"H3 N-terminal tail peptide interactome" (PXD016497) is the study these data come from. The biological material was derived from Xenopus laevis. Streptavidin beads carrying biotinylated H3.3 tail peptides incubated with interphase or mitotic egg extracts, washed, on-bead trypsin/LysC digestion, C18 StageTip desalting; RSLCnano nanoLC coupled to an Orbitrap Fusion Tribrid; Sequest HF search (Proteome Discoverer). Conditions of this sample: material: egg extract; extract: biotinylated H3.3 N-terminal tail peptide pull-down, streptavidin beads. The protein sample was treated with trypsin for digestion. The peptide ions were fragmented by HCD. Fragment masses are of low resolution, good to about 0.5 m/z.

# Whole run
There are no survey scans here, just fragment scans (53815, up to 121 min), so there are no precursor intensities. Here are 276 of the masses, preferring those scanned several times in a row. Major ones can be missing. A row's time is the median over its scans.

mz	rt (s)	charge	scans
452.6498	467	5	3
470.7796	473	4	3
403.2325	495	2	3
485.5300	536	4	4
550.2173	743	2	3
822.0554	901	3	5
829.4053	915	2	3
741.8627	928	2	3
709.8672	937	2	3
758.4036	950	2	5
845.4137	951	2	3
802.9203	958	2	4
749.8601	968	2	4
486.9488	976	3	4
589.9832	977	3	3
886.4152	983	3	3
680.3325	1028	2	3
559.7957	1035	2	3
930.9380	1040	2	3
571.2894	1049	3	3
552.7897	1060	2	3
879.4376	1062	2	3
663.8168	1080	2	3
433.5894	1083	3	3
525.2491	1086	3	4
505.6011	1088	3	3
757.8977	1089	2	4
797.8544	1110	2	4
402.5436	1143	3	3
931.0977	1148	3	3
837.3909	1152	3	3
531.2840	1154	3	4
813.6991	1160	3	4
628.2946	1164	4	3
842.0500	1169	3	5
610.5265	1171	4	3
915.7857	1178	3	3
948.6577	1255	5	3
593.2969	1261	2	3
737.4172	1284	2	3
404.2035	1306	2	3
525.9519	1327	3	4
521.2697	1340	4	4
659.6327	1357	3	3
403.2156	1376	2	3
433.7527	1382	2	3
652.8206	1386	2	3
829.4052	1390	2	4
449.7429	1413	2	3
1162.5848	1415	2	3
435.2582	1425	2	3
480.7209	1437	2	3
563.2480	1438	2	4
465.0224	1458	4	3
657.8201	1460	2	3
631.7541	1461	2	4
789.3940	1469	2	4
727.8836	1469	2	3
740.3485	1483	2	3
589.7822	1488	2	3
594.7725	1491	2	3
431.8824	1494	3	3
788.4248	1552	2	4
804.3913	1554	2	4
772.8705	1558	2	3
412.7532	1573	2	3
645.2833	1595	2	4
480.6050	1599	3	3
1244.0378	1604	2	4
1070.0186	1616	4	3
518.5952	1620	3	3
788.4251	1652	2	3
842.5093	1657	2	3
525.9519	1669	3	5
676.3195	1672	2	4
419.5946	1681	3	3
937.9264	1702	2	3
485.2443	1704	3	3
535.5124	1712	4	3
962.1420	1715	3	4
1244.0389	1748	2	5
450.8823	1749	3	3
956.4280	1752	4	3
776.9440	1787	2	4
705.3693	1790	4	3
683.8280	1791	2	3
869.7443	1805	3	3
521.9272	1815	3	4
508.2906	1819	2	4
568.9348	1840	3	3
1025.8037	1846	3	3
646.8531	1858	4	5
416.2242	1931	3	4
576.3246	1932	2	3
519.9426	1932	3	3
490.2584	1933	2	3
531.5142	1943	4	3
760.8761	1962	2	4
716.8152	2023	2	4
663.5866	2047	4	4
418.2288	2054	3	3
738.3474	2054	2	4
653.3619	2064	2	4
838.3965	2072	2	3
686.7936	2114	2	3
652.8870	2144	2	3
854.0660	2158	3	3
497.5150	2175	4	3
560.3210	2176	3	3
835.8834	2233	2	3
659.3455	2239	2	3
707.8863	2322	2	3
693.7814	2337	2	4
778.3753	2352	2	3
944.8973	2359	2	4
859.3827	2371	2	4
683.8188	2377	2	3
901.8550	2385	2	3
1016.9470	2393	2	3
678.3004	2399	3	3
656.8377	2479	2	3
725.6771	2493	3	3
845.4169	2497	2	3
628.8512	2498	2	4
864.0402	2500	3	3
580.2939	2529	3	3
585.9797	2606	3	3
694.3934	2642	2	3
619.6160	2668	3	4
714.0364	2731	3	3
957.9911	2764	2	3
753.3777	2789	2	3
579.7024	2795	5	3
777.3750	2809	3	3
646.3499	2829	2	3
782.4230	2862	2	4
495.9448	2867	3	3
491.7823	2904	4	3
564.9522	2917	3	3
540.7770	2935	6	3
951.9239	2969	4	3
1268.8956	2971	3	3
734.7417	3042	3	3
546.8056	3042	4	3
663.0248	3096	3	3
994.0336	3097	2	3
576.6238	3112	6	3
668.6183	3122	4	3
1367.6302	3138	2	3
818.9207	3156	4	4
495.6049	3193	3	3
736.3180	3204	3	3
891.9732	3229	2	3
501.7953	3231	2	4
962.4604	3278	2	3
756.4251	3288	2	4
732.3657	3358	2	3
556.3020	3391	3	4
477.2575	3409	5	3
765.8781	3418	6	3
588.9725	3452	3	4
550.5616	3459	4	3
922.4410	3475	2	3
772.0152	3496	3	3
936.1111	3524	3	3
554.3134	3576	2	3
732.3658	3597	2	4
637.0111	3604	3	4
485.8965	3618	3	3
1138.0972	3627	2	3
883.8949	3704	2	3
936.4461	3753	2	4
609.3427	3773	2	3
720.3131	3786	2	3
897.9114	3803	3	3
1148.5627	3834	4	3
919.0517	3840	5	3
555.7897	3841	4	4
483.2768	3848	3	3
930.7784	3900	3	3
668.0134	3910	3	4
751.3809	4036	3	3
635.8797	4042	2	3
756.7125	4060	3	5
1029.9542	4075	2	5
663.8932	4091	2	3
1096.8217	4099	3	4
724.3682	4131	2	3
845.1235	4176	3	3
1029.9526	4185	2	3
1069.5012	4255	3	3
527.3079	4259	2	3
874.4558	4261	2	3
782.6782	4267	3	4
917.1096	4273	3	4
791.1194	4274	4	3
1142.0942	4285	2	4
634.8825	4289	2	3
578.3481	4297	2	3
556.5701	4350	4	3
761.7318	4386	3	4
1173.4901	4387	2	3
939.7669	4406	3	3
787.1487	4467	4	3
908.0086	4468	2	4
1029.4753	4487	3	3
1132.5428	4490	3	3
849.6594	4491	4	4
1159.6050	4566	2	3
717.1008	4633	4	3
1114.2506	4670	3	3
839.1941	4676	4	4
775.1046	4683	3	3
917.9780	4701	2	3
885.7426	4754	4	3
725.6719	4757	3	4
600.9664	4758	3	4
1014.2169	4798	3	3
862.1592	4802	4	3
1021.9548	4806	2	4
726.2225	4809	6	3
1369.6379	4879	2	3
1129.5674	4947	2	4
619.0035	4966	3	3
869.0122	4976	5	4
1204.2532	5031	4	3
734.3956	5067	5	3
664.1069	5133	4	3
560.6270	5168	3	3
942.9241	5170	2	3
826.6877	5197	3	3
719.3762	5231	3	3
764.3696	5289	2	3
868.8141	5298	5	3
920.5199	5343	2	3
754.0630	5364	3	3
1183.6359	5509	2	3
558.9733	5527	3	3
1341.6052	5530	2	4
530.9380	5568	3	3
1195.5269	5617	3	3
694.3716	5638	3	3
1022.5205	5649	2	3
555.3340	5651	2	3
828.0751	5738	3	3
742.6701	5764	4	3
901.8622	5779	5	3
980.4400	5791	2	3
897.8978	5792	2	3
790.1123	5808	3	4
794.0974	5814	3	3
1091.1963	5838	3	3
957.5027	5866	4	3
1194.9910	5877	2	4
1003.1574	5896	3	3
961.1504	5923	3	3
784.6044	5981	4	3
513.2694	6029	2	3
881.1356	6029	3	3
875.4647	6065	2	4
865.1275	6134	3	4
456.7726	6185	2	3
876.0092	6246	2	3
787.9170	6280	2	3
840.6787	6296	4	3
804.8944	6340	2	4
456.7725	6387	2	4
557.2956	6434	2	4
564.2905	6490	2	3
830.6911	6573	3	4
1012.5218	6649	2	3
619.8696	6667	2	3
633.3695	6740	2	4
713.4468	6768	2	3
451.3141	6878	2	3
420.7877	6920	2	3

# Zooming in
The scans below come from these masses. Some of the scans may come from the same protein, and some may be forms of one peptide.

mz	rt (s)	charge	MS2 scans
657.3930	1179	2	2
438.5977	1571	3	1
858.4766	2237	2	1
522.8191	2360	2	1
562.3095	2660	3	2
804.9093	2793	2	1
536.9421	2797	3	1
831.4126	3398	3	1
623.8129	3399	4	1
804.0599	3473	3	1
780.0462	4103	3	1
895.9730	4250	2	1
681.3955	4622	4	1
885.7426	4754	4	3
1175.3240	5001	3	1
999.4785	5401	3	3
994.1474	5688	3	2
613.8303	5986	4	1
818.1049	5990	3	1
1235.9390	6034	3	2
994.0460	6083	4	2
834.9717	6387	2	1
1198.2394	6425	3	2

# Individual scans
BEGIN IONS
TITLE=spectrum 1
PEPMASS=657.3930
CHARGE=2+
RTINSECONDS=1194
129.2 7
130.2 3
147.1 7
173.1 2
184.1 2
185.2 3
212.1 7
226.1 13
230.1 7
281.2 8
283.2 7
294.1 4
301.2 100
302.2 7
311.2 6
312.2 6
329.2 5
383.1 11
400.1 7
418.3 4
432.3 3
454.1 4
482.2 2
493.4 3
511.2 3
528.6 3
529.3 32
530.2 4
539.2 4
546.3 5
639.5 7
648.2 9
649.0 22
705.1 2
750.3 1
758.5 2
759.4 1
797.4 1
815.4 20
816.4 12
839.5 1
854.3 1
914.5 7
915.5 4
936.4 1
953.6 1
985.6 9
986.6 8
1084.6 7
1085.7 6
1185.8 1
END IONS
Possible identities:
- QTVAVGVIKGVDK, probability 99%
Source protein: Elongation factor 1-alpha, oocyte form (P17508) (or a close relative)
Fragment ions: y1 (147.1), b2-H2O (212.1), b2 (230.1), a3 (301.2), b3-H2O (311.2), b3 (329.2), b4-NH3 (383.1), y4 (418.3), b5-NH3 (482.2), y10^2+ (493.4), y5-NH3 (529.3), y5-NH3 isotope (530.2), b6-NH3 (539.2), y5 (546.3), precursor-H2O^2+ (648.2), y7 (758.5), y7 isotope (759.4), y8-H2O (797.4), y8 (815.4), y8 isotope (816.4), y9 (914.5), y9 isotope (915.5), b10 (953.6), y10 (985.6), y11 (1084.6), y11 isotope (1085.7)

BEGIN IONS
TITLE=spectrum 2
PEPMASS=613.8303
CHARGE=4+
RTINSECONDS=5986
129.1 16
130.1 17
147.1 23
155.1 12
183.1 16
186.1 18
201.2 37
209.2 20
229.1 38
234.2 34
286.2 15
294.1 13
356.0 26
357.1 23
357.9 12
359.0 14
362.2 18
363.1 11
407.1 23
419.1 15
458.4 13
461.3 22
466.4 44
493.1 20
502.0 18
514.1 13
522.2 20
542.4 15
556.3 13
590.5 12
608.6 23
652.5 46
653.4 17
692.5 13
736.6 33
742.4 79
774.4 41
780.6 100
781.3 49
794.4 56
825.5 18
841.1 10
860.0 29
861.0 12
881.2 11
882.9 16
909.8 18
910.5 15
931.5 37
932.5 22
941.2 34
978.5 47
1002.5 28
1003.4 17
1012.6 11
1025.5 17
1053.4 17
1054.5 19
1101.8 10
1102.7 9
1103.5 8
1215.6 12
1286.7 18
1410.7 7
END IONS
Possible identities:
- IDLGVHVDGFIANVAHSFVVGASK, probability 99%
Source protein: Proliferation-associated protein 2G4 (Pa2g4, Q7ZXR5)
Fragment ions: y1-H2O (129.1), y1-NH3 (130.1), y1 (147.1), a2 (201.2), b2 (229.1), y2 (234.2), y4 (362.2), y5 (461.3), y9^2+ (466.4), y10^2+ (502.0), y19^3+ (652.5), y22^3+ (742.4), y15^2+ (774.4), y23^3+ (780.6), y8 (794.4), y17^2+ (860.0), y18^2+ (909.8), y9 (931.5), y9 isotope (932.5), y19^2+ (978.5), y10 (1002.5), y10 isotope (1003.4), b10 (1053.4), y12 (1215.6), y13 (1286.7)

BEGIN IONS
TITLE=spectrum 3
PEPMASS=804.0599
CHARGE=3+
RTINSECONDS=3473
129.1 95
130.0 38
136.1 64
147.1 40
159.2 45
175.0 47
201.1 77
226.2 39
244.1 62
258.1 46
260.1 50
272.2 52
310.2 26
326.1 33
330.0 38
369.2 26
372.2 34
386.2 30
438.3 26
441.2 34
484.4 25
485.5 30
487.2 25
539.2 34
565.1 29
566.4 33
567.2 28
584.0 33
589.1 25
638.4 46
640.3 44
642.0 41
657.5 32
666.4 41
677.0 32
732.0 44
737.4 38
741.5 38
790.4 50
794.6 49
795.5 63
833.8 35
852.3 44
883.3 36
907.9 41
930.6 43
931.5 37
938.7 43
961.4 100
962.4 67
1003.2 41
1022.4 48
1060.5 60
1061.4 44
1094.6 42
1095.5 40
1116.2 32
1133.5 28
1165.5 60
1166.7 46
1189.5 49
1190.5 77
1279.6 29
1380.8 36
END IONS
Possible identities:
- SGDEEQQEQTIAEDLVVTKYK, probability 99%
Source protein: Proliferation-associated protein 2G4 (Pa2g4, Q7ZXR5)
Fragment ions: y1-H2O (129.1), Y immonium (136.1), y1 (147.1), b3 (260.1), y2 (310.2), y6^2+ (369.2), y3 (438.3), y4 (539.2), y15^3+ (589.1), y5 (638.4), y11^2+ (640.3), y6 (737.4), y15^2+ (883.3), y9 (1094.6), y19^2+ (1133.5), y10 (1165.5), y10 isotope (1166.7)

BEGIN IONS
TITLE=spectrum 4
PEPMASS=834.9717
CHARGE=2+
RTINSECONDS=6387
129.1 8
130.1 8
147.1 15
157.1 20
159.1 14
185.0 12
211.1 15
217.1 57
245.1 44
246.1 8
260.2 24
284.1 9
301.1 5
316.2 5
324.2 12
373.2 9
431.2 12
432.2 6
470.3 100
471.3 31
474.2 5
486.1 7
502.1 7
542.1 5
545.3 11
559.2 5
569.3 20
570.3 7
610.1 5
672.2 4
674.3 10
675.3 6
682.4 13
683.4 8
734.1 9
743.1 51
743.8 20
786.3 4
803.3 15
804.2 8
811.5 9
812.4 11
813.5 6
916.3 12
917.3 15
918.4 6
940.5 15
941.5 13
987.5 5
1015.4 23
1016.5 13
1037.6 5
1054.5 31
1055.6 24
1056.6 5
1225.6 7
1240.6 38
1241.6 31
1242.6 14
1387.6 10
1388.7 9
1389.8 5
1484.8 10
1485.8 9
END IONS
Possible identities:
- ALPFWNEEIVPLIK, probability 99%
Source protein: Phosphoglycerate mutase (pgam1.L, Q6IRQ8)
Fragment ions: y1-H2O (129.1), y1 (147.1), a2 (157.1), W immonium (159.1), b2 (185.0), y2 (260.2), y3 (373.2), y4 (470.3), y4 isotope (471.3), y5 (569.3), y5 isotope (570.3), y6 (682.4), y6 isotope (683.4), y12-H2O^2+ (734.1), y12^2+ (743.1), y7 (811.5), y8 (940.5), b8 (987.5), y9-NH3 (1037.6), y9 (1054.5), y9 isotope (1055.6), y10 (1240.6), y10 isotope (1241.6), y11 (1387.6), y11 isotope (1388.7), y12 (1484.8), y12 isotope (1485.8)

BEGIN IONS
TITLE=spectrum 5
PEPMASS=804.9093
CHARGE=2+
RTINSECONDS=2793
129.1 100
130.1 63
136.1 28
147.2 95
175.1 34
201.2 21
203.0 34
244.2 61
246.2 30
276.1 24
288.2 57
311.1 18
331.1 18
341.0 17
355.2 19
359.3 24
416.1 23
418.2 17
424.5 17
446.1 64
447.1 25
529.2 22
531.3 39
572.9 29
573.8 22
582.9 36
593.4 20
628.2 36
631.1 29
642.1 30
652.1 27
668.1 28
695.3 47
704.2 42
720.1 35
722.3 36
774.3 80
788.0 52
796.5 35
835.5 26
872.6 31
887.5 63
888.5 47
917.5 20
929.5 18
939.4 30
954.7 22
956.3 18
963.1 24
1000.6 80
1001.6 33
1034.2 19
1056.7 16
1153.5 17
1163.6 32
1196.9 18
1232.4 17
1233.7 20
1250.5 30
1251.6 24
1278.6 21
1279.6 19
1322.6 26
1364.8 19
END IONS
Possible identities:
- SDQDYLLKDGDLVK, probability 99%
Source protein: Proliferation-associated protein 2G4 (Pa2g4, Q7ZXR5)
Fragment ions: y1-H2O (129.1), Y immonium (136.1), y1 (147.2), a2 (175.1), b2 (203.0), y2 (246.2), b3 (331.1), y3 (359.3), a4 (418.2), b4 (446.1), b4 isotope (447.1), y5 (531.3), b6-H2O or y12^2+ (704.2), b6 (722.3), y7 (774.3), y8 (887.5), y9 (1000.6), y9 isotope (1001.6), y10 (1163.6), b11 (1250.5), b11 isotope (1251.6), y11 (1278.6), y11 isotope (1279.6)

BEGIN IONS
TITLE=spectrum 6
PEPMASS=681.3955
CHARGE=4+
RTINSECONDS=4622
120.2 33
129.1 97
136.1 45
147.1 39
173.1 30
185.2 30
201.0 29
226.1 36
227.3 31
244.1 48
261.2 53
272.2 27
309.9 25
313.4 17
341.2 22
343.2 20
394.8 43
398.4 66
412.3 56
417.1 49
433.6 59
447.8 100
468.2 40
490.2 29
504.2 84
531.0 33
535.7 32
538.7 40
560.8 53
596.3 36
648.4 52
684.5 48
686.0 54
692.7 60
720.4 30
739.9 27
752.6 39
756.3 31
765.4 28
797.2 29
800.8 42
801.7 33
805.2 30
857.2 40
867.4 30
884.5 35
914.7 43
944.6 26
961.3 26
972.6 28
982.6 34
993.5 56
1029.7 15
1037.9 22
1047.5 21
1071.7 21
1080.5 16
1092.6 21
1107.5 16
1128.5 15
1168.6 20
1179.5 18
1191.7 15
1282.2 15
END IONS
Possible identities:
- NGQTREHALLAFTLGVKQLIIGVNK picked at isotope +2, probability 99%
Source protein: Elongation factor 1-alpha, oocyte form (P17508) (or a close relative)
Fragment ions: F immonium (120.2), y1-H2O (129.1), y1 (147.1), b4^2+ (201.0), y2 (261.2), a3 (272.2), y3-NH3 (343.2), b7^2+ (412.3), y4 (417.1), b8^2+ (447.8), b9^2+ (504.2), b10^2+ (560.8), b11^2+ (596.3), b13^2+ (720.4), y7 (756.3), y14^2+ (765.4), y15^2+ (800.8), b15^2+ or b7-H2O (805.2), y8 (884.5), a10 (1092.6), y11 (1168.6), b11 (1191.7)

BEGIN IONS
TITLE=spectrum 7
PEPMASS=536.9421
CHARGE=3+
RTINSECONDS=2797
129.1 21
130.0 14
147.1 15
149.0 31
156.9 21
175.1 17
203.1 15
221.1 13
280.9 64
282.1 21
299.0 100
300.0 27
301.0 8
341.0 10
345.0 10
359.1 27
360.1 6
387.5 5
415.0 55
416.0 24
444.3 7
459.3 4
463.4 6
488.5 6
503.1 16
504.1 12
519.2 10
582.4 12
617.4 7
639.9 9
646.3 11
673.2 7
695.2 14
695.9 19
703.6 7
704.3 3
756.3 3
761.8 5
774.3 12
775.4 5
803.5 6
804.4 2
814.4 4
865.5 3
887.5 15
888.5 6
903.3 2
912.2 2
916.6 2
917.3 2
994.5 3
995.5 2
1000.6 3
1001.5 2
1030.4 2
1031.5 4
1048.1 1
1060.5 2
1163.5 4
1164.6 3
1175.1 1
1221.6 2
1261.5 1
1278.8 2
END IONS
Same neutral mass as scan 5, at another charge and at about the same time. Recurring here: scan 5's b2, y1, y3, y7, y8, y9, y10 and y11.
Possible identities:
- SDQDYLLKDGDLVK, probability 99%
Source protein: Proliferation-associated protein 2G4 (Pa2g4, Q7ZXR5)
Fragment ions: y1-H2O (129.1), y1 (147.1), a2 (175.1), b2 (203.1), y3 (359.1), y3 isotope (360.1), y8^2+ (444.3), y10^2+ (582.4), y11^2+ (639.9), y6 (646.3), b12-H2O^2+ (673.2), y7 (774.3), y7 isotope (775.4), y8 (887.5), y8 isotope (888.5), y9 (1000.6), y9 isotope (1001.5), y10 (1163.5), y10 isotope (1164.6), y11 (1278.8)

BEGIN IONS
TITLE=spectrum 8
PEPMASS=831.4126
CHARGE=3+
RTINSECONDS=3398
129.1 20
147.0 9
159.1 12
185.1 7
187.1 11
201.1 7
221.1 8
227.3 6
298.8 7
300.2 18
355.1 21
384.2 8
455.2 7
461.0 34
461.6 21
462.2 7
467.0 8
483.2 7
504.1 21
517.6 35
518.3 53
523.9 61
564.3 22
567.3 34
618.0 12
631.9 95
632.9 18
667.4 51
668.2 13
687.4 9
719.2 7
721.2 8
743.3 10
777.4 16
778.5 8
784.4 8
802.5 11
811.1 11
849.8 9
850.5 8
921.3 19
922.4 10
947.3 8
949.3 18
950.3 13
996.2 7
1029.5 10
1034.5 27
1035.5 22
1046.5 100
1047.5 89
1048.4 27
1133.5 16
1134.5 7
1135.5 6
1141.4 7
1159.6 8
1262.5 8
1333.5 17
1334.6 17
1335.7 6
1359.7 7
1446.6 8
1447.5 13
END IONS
Possible identities:
- SVEMHHEALVEALPGDNVGFNVK, probability 99%
Source protein: Elongation factor 1-alpha, oocyte form (P17508)
Fragment ions: y1-H2O (129.1), y1 (147.0), a2 (159.1), b2 (187.1), b8^2+ (461.0), b13^3+ (483.2), b9^2+ (517.6), y10^2+ (523.9), y5 (564.3), b10^2+ (567.3), b11^2+ (631.9), b12^2+ (667.4), b6 (721.2), y7 (777.4), y7 isotope (778.5), y22^3+ (802.5), b8 (921.3), b8 isotope (922.4), y9 (949.3), y9 isotope (950.3), y10-NH3 (1029.5), b9 (1034.5), b9 isotope (1035.5), y10 (1046.5), b10 (1133.5), b10 isotope (1134.5), y11 (1159.6), b11 (1262.5), b12 (1333.5), b12 isotope (1334.6), y13 (1359.7), b13 (1446.6)

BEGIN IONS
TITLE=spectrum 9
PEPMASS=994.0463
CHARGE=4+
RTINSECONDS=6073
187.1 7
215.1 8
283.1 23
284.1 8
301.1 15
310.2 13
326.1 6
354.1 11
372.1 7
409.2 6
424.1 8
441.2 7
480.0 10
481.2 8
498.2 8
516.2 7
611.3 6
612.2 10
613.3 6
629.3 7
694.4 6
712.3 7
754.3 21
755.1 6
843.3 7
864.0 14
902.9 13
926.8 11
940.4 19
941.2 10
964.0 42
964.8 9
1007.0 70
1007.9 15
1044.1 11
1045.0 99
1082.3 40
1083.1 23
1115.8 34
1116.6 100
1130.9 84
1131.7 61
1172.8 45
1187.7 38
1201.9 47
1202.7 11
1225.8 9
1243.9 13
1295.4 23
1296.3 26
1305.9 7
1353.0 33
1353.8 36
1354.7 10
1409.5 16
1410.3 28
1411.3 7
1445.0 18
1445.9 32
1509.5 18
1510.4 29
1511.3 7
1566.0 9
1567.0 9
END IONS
Possible identities:
- EGNASGITLLEALDCIIPPQRPTNKPLRLPLQDVYK, probability 99%
Source protein: Elongation factor 1-alpha, oocyte form (P17508)
Fragment ions: b2 (187.1), b3-H2O (283.1), b3 (301.1), y2 (310.2), b4-H2O (354.1), b4 (372.1), y3 (409.2), b5-H2O (441.2), b6-H2O (498.2), b6 (516.2), b7-H2O (611.3), b7-NH3 (612.2), b7 (629.3), b8-H2O (712.3), y19^3+ (754.3), y22^3+ (864.0), y25^3+ (964.0), y26^3+ (1007.0), y18^2+ (1082.3), y29^3+ (1115.8), y19^2+ (1130.9), y20^2+ (1187.7), y21^2+ or b24-H2O^2+ (1243.9), y22^2+ (1295.4), y23^2+ (1353.0), y24^2+ (1409.5), y25^2+ (1445.0), y26^2+ (1509.5), y27^2+ or y13-H2O (1566.0), y13-NH3 (1567.0)

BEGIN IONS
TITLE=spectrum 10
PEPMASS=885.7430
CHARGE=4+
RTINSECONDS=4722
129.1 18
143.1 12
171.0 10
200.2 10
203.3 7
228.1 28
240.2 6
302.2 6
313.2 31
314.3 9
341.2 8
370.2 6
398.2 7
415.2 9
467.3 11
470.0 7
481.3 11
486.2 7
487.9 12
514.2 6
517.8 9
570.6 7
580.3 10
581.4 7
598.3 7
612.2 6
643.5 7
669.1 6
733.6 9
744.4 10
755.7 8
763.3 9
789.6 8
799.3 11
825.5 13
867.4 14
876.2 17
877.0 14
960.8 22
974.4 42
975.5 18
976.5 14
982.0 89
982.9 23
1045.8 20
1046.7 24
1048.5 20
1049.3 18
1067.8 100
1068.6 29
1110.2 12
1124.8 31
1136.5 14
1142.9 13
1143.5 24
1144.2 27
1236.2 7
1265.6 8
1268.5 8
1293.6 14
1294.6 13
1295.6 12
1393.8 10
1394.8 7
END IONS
Possible identities:
- IGGIGTVPVGRVETGVLKPGM(+15.99)IVTFAPSNVTTEVK, probability 90%
Source protein: Elongation factor 1-alpha, oocyte form (P17508) (or a close relative)
Fragment ions: y1-H2O (129.1), a2 (143.1), b2 (171.0), a3 (200.2), b3 (228.1), a4 (313.2), b4 (341.2), a5 (370.2), b5 (398.2), b6-H2O (481.3), y9^2+ (487.9), b7-H2O (580.3), b7 (598.3), b18^2+ (867.4), y9 (974.4), y9 isotope (975.5), y28^3+ (982.0), y30^3+ (1048.5), y34^3+ (1142.9), y22-H2O^2+ (1144.2), y12 (1293.6), y12 isotope (1294.6), b15 (1393.8), b15 isotope (1394.8)

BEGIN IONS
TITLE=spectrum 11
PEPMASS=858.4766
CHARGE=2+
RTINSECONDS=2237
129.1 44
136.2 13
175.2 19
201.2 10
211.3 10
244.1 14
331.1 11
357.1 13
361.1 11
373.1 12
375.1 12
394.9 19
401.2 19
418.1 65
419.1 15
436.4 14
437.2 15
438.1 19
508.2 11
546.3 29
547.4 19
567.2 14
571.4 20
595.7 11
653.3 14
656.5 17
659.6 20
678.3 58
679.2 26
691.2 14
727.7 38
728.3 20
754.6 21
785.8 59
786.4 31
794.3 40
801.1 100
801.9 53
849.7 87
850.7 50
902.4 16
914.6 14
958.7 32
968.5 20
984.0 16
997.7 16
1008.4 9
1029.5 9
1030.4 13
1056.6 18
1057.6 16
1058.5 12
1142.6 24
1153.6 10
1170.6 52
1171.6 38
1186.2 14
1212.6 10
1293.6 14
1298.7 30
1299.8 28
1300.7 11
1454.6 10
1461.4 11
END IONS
Relative to scan 1, the neutral mass is about 402.17 Da heavier. Shared peaks include scan 1's y4, y5 and y9.
Possible identities:
- DMRQTVAVGVIKGVDK, probability 98%
Source protein: Elongation factor 1-alpha, oocyte form (P17508) (or a close relative)
Fragment ions: y1-H2O (129.1), y2-H2O (244.1), y3 (361.1), a3 (375.1), y4-NH3 (401.2), y4 (418.1), y4 isotope (419.1), y5 (546.3), y6 (659.6), b13^2+ (678.3), y15^2+ (801.1), precursor-H2O^2+ (849.7), y9 (914.6), y10-NH3 (968.5), a11 (1142.6), b11-NH3 (1153.6), b11 (1170.6), b11 isotope (1171.6), b12 (1298.7), b12 isotope (1299.8), b14 (1454.6)

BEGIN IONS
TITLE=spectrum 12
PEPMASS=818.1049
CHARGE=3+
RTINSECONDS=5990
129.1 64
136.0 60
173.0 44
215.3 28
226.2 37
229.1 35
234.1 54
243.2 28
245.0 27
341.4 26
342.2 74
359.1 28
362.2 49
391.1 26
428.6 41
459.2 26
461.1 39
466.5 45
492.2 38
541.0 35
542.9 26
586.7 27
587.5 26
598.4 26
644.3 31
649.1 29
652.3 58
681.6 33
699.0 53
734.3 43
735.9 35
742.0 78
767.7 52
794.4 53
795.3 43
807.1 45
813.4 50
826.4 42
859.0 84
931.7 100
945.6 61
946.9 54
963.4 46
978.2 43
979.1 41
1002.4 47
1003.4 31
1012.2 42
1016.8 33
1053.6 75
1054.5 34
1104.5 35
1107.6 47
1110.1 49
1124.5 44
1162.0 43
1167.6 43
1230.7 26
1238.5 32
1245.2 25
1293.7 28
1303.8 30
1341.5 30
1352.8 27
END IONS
The same neutral mass as scan 2, in a different charge state and at about the same time. Recurring here: that scan's b10, y2, y4, y5, y8, y9, y10 and y19^2+.
Possible identities:
- IDLGVHVDGFIANVAHSFVVGASK, probability 99%
Source protein: Proliferation-associated protein 2G4 (Pa2g4, Q7ZXR5)
Fragment ions: y1-H2O (129.1), b2 (229.1), y2 (234.1), b3 (342.2), y4 (362.2), y5 (461.1), y13^2+ (644.3), b7 (734.3), y8 (794.4), y9 (931.7), y19^2+ (978.2), y10 (1002.4), y10 isotope (1003.4), b10 (1053.6), b10 isotope (1054.5), b22^2+ (1110.1)

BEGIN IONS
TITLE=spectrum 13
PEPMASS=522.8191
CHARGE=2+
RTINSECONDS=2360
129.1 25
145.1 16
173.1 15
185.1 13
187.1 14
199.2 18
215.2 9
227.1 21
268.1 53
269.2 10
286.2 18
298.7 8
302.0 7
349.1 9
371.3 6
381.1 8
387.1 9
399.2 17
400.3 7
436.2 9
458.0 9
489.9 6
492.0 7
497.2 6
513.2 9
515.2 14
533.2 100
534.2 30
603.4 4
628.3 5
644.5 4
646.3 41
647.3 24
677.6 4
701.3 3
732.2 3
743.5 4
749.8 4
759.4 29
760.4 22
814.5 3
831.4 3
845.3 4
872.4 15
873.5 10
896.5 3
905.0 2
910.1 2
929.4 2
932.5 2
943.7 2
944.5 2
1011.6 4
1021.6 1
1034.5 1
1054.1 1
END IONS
Possible identities:
- ATLLIPSTTK, probability 99%
Source protein: Nuclear pore complex protein Nup153 (nup153.S, A0A1L8FSD4)
Fragment ions: y1-H2O (129.1), a2 (145.1), b2 (173.1), b3-H2O (268.1), b3 (286.2), y3 (349.1), b4-H2O (381.1), b4 (399.2), y4 (436.2), y5-H2O (515.2), y5 (533.2), y5 isotope (534.2), y6-H2O (628.3), y6 (646.3), y7 (759.4), y8 (872.4), y8 isotope (873.5)

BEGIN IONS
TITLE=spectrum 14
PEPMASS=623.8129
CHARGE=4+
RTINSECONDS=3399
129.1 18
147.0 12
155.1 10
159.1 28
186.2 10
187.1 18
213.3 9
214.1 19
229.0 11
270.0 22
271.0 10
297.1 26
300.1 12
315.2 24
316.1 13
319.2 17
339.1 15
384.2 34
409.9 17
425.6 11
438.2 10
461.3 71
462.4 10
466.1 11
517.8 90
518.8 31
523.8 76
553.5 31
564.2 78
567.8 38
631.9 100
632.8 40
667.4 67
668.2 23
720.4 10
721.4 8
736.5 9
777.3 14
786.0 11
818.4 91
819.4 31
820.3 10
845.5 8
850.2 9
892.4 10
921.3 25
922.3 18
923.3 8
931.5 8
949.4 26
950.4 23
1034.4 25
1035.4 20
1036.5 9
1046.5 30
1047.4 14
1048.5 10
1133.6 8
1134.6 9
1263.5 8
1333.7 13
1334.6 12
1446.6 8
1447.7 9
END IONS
The same neutral mass as scan 8, in a different charge state and at about the same time. The peaks in common include scan 8's b12^2+, b13, y1, y5, y7, y9, y10 and y10^2+.
Possible identities:
- SVEMHHEALVEALPGDNVGFNVK, probability 99%
Source protein: Elongation factor 1-alpha, oocyte form (P17508)
Fragment ions: y1 (147.0), a2 (159.1), b2 (187.1), b7^2+ (425.6), b8^2+ (461.3), b9^2+ (517.8), y10^2+ (523.8), y5 (564.2), b11^2+ (631.9), b12^2+ (667.4), y7 (777.3), b7 (850.2), y8 (892.4), b8 (921.3), b8 isotope (922.3), y9-H2O (931.5), y9 (949.4), b9 (1034.4), b9 isotope (1035.4), y10 (1046.5), y10 isotope (1047.4), b10 (1133.6), b12 (1333.7), b12 isotope (1334.6), b13 (1446.6)

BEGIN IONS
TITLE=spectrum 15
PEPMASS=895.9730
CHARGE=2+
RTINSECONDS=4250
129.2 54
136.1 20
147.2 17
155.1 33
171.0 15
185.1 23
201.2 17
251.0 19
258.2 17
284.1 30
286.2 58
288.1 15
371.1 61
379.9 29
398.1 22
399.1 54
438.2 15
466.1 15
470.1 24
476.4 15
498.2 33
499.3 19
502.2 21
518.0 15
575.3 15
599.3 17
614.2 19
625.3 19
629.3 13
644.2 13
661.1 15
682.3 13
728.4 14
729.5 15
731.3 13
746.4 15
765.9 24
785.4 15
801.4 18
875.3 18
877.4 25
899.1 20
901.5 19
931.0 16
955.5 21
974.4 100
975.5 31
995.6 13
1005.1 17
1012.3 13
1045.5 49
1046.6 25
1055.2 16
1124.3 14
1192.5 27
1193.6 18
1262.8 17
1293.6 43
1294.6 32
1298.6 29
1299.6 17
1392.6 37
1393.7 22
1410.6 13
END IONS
Possible identities:
- PGMIVTFAPSNVTTEVK, probability 99%
Source protein: Elongation factor 1-alpha, oocyte form (P17508) (or a close relative)
Fragment ions: y1-H2O (129.2), y1 (147.2), b2 (155.1), a3 (258.2), b3 (286.2), a4 (371.1), b4 (399.1), a5 (470.1), b5 (498.2), b6 (599.3), b7-H2O (728.4), b7 (746.4), y8 (877.4), y9 (974.4), y9 isotope (975.5), y10 (1045.5), y10 isotope (1046.6), y11 (1192.5), y11 isotope (1193.6), y12 (1293.6), y12 isotope (1294.6), b13-NH3 (1298.6), b13-NH3 isotope (1299.6), y13 (1392.6), y13 isotope (1393.7)

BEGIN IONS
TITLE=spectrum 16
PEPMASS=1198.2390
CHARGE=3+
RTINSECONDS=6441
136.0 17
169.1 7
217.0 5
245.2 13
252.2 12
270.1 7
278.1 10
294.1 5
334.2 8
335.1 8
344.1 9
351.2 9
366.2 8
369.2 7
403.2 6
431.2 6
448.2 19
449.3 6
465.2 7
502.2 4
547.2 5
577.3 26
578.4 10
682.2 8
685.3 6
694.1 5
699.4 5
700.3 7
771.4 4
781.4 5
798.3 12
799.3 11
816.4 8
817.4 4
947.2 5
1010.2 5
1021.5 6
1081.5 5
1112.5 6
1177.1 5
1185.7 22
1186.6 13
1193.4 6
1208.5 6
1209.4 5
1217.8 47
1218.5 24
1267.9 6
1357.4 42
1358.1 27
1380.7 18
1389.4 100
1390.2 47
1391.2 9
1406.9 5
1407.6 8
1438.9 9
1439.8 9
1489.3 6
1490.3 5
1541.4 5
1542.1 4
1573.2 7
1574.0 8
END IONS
Possible identities:
- IGYNPATVPFVPISGWHGDNM(+15.99)LEASTNMPWFK, probability 80%
- IGYNPATVPFVPISGWHGDNMLEASTNM(+15.99)PWFK, probability 10%
Too few site-determining ions to place the modification firmly.
Source protein: Elongation factor 1-alpha, oocyte form (P17508) (or a close relative)
Fragment ions (first sequence): Y immonium (136.0), y2 (294.1), b3 (334.2), b4-NH3 (431.2), b4 (448.2), b4 isotope (449.3), y4 (577.3), y4 isotope (578.4), y17^3+ (694.1), b7-H2O (699.4), b7-NH3 (700.3), b8-H2O (798.3), b8 (816.4), b8 isotope (817.4), y9 (1081.5), y19^2+ (1112.5), y21-H2O^2+ (1208.5), y21^2+ (1217.8), y24^2+ (1389.4), y25^2+ or b14-H2O (1438.9), y26^2+ (1489.3), y28^2+ (1573.2)

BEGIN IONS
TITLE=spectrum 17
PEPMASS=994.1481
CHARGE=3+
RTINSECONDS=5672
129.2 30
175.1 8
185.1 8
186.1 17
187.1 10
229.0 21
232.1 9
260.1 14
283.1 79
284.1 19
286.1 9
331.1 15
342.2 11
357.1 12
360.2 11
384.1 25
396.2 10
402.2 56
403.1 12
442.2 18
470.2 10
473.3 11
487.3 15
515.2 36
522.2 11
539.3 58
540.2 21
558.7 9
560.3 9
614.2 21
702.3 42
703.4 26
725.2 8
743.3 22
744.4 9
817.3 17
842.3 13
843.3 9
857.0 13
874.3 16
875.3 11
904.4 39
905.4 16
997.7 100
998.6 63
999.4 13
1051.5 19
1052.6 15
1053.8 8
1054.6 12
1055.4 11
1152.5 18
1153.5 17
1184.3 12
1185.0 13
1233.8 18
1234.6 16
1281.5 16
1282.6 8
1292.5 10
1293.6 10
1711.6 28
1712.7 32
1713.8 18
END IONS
Possible identities:
- SGDAAIVEMIPGKPMCVETFSDYPPLGR, probability 99%
Source protein: Elongation factor 1-alpha, oocyte form (P17508)
Fragment ions: y1 (175.1), y2 (232.1), b3 (260.1), b4 (331.1), b5-H2O (384.1), b5 (402.2), b5 isotope (403.1), y4 (442.2), b6 (515.2), y5-NH3 (522.2), y5 (539.3), y5 isotope (540.2), b7 or y16^3+ (614.2), y6 (702.3), b8-H2O (725.2), b8 (743.3), b8 isotope (744.4), y7 (817.3), b9 (874.3), b9 isotope (875.3), y8 (904.4), y8 isotope (905.4), y18^2+ (997.7), y9 (1051.5), y9 isotope (1052.6), y10 (1152.5), y10 isotope (1153.5), y21^2+ (1184.3), y22^2+ (1233.8), y11 (1281.5), y11 isotope (1282.6), y15 (1711.6), y15 isotope (1712.7)

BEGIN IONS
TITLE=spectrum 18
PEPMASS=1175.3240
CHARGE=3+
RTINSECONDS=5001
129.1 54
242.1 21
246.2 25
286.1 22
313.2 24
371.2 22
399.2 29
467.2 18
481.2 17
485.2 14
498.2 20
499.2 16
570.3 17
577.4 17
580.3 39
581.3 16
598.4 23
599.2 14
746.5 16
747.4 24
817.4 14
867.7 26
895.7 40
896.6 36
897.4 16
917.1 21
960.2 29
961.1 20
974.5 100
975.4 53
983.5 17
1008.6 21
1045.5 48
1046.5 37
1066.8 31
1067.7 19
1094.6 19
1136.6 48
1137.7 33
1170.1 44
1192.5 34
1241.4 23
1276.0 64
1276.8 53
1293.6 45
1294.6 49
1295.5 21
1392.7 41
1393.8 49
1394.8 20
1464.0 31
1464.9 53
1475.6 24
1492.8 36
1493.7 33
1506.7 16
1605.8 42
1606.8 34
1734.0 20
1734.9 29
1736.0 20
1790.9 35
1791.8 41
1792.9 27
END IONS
Compared with scan 10, this peptide measures about 15.99 Da lighter. Recurring here: that scan's b7, b15, b18^2+, y9 and y12.
Possible identities:
- IGGIGTVPVGRVETGVLKPGMIVTFAPSNVTTEVK, probability 90%
Source protein: Elongation factor 1-alpha, oocyte form (P17508) (or a close relative)
Fragment ions: y1-H2O (129.1), y2 (246.2), a4 (313.2), b6-H2O (481.2), a7 (570.3), y5 (577.4), b7-H2O (580.3), b7-H2O isotope (581.3), b7 (598.4), b16^2+ (747.4), b18^2+ (867.7), y17^2+ (895.7), y18^2+ (960.2), y9 (974.5), y9 isotope (975.4), b30^3+ (983.5), y10 (1045.5), y10 isotope (1046.5), b22^2+ (1066.8), y21^2+ (1094.6), y11 (1192.5), b26^2+ (1276.0), y12 (1293.6), y13 (1392.7), b15 (1393.8), b15 isotope (1394.8), y28^2+ (1464.0), b16 (1492.8), b16 isotope (1493.7), b17 (1605.8), b17 isotope (1606.8), b18 (1734.0), y17 (1790.9), y17 isotope (1791.8)

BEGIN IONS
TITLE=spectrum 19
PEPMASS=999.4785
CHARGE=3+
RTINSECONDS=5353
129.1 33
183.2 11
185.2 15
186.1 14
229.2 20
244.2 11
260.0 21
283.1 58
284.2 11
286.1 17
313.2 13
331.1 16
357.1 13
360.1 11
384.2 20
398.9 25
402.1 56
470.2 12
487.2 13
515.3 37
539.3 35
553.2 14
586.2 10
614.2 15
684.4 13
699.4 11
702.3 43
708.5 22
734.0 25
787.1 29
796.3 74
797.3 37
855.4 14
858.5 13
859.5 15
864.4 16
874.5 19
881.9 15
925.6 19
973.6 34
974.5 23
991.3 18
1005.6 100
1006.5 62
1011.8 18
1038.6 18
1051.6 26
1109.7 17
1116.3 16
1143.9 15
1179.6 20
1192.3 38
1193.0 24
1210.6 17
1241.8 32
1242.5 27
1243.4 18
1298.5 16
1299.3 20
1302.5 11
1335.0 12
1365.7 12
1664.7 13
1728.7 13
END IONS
Relative to scan 17, this peptide measures about 15.99 Da heavier. Recurring here: that scan's b3, b4, b5, b6, b9, y5, y6 and y9. Moved by the same mass, divided by the ion's charge: that scan's y18^2+ to 1005.6, y21^2+ to 1192.3, y22^2+ to 1241.8.
Possible identities:
- SGDAAIVEMIPGKPM(+15.99)CVETFSDYPPLGR, probability 90%
Source protein: Elongation factor 1-alpha, oocyte form (P17508)
Fragment ions: b3 (260.0), b4-H2O (313.2), b4 (331.1), b5-H2O (384.2), b5 (402.1), a6 (487.2), b6 (515.3), y5 (539.3), b7 (614.2), y6 (702.3), y19^3+ (708.5), y15-H2O^2+ (855.4), b17^2+ (858.5), y15^2+ (864.4), b9 (874.5), b19^2+ (973.6), y18^2+ (1005.6), y9 (1051.6), y21^2+ (1192.3), y22^2+ (1241.8), y23^2+ (1298.5)

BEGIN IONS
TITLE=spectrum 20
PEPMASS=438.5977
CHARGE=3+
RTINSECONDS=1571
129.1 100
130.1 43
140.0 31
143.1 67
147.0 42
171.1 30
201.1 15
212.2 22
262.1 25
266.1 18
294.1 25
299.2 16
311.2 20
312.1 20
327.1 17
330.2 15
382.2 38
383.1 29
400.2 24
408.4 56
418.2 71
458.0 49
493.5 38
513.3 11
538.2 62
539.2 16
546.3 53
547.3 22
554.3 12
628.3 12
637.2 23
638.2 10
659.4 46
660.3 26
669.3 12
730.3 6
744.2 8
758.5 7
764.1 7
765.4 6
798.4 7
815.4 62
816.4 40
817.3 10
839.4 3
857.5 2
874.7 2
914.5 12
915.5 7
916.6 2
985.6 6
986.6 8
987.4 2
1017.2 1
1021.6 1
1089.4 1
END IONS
The same neutral mass as scan 1, at another charge, but 6 min later. The peaks in common include scan 1's y1, y4, y5, y7, y8, y9, y10 and y10^2+.
Possible identities:
- QTVAVGVIKGVDK, probability 99%
Source protein: Elongation factor 1-alpha, oocyte form (P17508) (or a close relative)
Fragment ions: y1-H2O (129.1), y1 (147.0), b2-H2O (212.2), y2 (262.1), b3-H2O (311.2), b3-NH3 (312.1), y6^2+ (330.2), b4-H2O (382.2), b4 (400.2), y8^2+ (408.4), y4 (418.2), y9^2+ (458.0), y10^2+ (493.5), b6-H2O (538.2), b6-H2O isotope (539.2), y5 (546.3), y5 isotope (547.3), y6 (659.4), y6 isotope (660.3), y7 (758.5), y8-NH3 (798.4), y8 (815.4), y8 isotope (816.4), y9 (914.5), y9 isotope (915.5), y10 (985.6)

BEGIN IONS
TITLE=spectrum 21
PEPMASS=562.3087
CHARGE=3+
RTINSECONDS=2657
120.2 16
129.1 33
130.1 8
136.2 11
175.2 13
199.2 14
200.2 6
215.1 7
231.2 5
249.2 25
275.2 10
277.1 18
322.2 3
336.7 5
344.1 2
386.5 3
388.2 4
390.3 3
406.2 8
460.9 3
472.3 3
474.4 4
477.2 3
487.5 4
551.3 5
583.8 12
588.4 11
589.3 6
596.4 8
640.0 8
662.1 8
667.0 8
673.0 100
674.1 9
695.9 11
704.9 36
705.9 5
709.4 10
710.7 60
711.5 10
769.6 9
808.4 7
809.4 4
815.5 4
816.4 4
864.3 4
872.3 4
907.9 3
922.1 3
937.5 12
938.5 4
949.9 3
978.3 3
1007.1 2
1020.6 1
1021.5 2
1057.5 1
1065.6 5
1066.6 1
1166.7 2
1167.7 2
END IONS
Possible identities:
- FEEITKEVSAYIKK, probability 99%
Source protein: Elongation factor 1-alpha, oocyte form (P17508) (or a close relative)
Fragment ions: F immonium (120.2), y1-H2O (129.1), Y immonium (136.2), a2 (249.2), y2 (275.2), b2 (277.1), y3 (388.2), b3 (406.2), y4 (551.3), y10^2+ (583.8), y12-H2O^2+ (695.9), y12^2+ (704.9), y6 (709.4), y13^2+ (769.6), y7 (808.4), y7 isotope (809.4), y8 (937.5), y8 isotope (938.5), y9 (1065.6), y9 isotope (1066.6), y10 (1166.7), y10 isotope (1167.7)

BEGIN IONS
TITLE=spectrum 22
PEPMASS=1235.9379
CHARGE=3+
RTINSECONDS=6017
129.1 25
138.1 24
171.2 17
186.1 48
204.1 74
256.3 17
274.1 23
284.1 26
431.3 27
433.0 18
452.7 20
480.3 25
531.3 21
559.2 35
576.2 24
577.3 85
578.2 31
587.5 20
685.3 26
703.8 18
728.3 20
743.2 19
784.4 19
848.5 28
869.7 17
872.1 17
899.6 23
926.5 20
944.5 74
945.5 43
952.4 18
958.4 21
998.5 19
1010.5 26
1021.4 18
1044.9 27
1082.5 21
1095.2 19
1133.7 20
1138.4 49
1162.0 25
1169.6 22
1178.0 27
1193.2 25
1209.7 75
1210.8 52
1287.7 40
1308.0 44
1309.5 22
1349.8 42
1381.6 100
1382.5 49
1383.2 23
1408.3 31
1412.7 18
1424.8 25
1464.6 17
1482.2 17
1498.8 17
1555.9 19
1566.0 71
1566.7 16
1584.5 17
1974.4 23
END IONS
Possible identities:
- KIGYNPATVPFVPISGWHGDN(+0.98)MLEASTNMPWFK, probability 40%
- KIGYNPATVPFVPISGWHGDNMLEASTNMPWFK picked at isotope +1, probability 35%
- something unlisted, probability 25%
A deamidated peptide is hard to tell from a heavier isotope of the unmodified one.
Source protein: Elongation factor 1-alpha, oocyte form (P17508) (or a close relative), if the peptide is right
Fragment ions (first sequence): y1-H2O (129.1), y3 (480.3), b5-NH3 or y4-H2O (559.2), b5 (576.2), y4 (577.3), y4 isotope (578.2), y12^2+ (728.3), b25^3+ (899.6), b9-H2O (926.5), b9 (944.5), b9 isotope (945.5), y8 (1010.5), y29^3+ (1082.5), b31^3+ (1138.4), y20^2+ (1162.0), y32^3+ (1193.2), y21^2+ (1209.7), b12 (1287.7), y24^2+ (1381.6), b26-H2O^2+ (1383.2), y26^2+ (1482.2), y28^2+ (1566.0)

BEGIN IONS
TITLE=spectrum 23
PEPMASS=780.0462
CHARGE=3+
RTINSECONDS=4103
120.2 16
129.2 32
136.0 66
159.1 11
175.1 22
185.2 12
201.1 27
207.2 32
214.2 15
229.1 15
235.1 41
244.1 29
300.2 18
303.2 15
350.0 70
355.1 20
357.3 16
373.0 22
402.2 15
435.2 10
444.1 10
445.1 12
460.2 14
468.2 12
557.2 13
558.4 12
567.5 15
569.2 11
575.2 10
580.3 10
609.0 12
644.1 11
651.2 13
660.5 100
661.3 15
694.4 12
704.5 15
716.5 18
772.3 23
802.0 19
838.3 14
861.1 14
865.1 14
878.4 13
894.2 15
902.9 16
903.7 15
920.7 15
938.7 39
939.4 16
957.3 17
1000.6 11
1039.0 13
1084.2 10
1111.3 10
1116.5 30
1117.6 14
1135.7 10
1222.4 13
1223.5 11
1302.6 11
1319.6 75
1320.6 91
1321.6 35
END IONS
Possible identities:
- YADLAEDQLPSCESLKDTIAR, probability 99%
Source protein: a variant or close relative of Phosphoglycerate mutase (pgam1.L, Q6IRQ8)
Fragment ions: Y immonium (136.0), y1 (175.1), a2 (207.2), y2-NH3 (229.1), b2 (235.1), b3 (350.0), y4 (460.2), y5 (575.2), y12^2+ (660.5), y15^2+ (838.3), a8 (878.4), y16^2+ (902.9), y17^2+ (938.7), b10 (1116.5), b10 isotope (1117.6), y10 (1135.7), y12 (1319.6)

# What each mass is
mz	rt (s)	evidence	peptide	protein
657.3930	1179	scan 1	QTVAVGVIKGVDK	Elongation factor 1-alpha, oocyte form (P17508) (or a close relative)
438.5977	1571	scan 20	QTVAVGVIKGVDK	Elongation factor 1-alpha, oocyte form (P17508) (or a close relative)
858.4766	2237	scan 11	DMRQTVAVGVIKGVDK	Elongation factor 1-alpha, oocyte form (P17508) (or a close relative)
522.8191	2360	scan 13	ATLLIPSTTK	nup153.S
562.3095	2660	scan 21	FEEITKEVSAYIKK	Elongation factor 1-alpha, oocyte form (P17508) (or a close relative)
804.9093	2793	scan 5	SDQDYLLKDGDLVK	Pa2g4
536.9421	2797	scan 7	SDQDYLLKDGDLVK	Pa2g4
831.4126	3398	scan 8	SVEMHHEALVEALPGDNVGFNVK	Elongation factor 1-alpha, oocyte form (P17508)
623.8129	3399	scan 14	SVEMHHEALVEALPGDNVGFNVK	Elongation factor 1-alpha, oocyte form (P17508)
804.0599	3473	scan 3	SGDEEQQEQTIAEDLVVTKYK	Pa2g4
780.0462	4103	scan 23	YADLAEDQLPSCESLKDTIAR	a variant or close relative of pgam1.L
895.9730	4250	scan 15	PGMIVTFAPSNVTTEVK	Elongation factor 1-alpha, oocyte form (P17508) (or a close relative)
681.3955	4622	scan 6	NGQTREHALLAFTLGVKQLIIGVNK picked at isotope +2	Elongation factor 1-alpha, oocyte form (P17508) (or a close relative)
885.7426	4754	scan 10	IGGIGTVPVGRVETGVLKPGM(+15.99)IVTFAPSNVTTEVK	Elongation factor 1-alpha, oocyte form (P17508) (or a close relative)
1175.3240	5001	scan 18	IGGIGTVPVGRVETGVLKPGMIVTFAPSNVTTEVK	Elongation factor 1-alpha, oocyte form (P17508) (or a close relative)
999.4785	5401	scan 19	SGDAAIVEMIPGKPM(+15.99)CVETFSDYPPLGR	Elongation factor 1-alpha, oocyte form (P17508)
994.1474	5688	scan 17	SGDAAIVEMIPGKPMCVETFSDYPPLGR	Elongation factor 1-alpha, oocyte form (P17508)
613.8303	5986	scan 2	IDLGVHVDGFIANVAHSFVVGASK	Pa2g4
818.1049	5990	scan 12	IDLGVHVDGFIANVAHSFVVGASK	Pa2g4
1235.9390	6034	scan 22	KIGYNPATVPFVPISGWHGDN(+0.98)MLEASTNMPWFK (only a guess)	Elongation factor 1-alpha, oocyte form (P17508) (or a close relative), if the peptide is right
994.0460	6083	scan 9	EGNASGITLLEALDCIIPPQRPTNKPLRLPLQDVYK	Elongation factor 1-alpha, oocyte form (P17508)
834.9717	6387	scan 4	ALPFWNEEIVPLIK	pgam1.L
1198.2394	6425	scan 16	IGYNPATVPFVPISGWHGDNM(+15.99)LEASTNMPWFK (site uncertain)	Elongation factor 1-alpha, oocyte form (P17508) (or a close relative)

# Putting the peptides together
- Scans 1, 6, 8, 9, 10, 11, 14, 15, 16, 17, 18, 19, 20 and 21: 10 peptides of Elongation factor 1-alpha, oocyte form (P17508). These scans cover residues 130-154, 167-212, 220-313, 396-423 and 428-443 of its 461 residues. 7 of the peptides could also come from a close relative. Scan 22 may belong here too.
- Scans 2, 3, 5, 7 and 12: 3 peptides of Proliferation-associated protein 2G4 (Pa2g4, Q7ZXR5). These scans cover residues 7-27 and 99-136 of its 395 residues.
- Scans 4 and 23: 2 peptides of Phosphoglycerate mutase (pgam1.L, Q6IRQ8) or of its close relatives.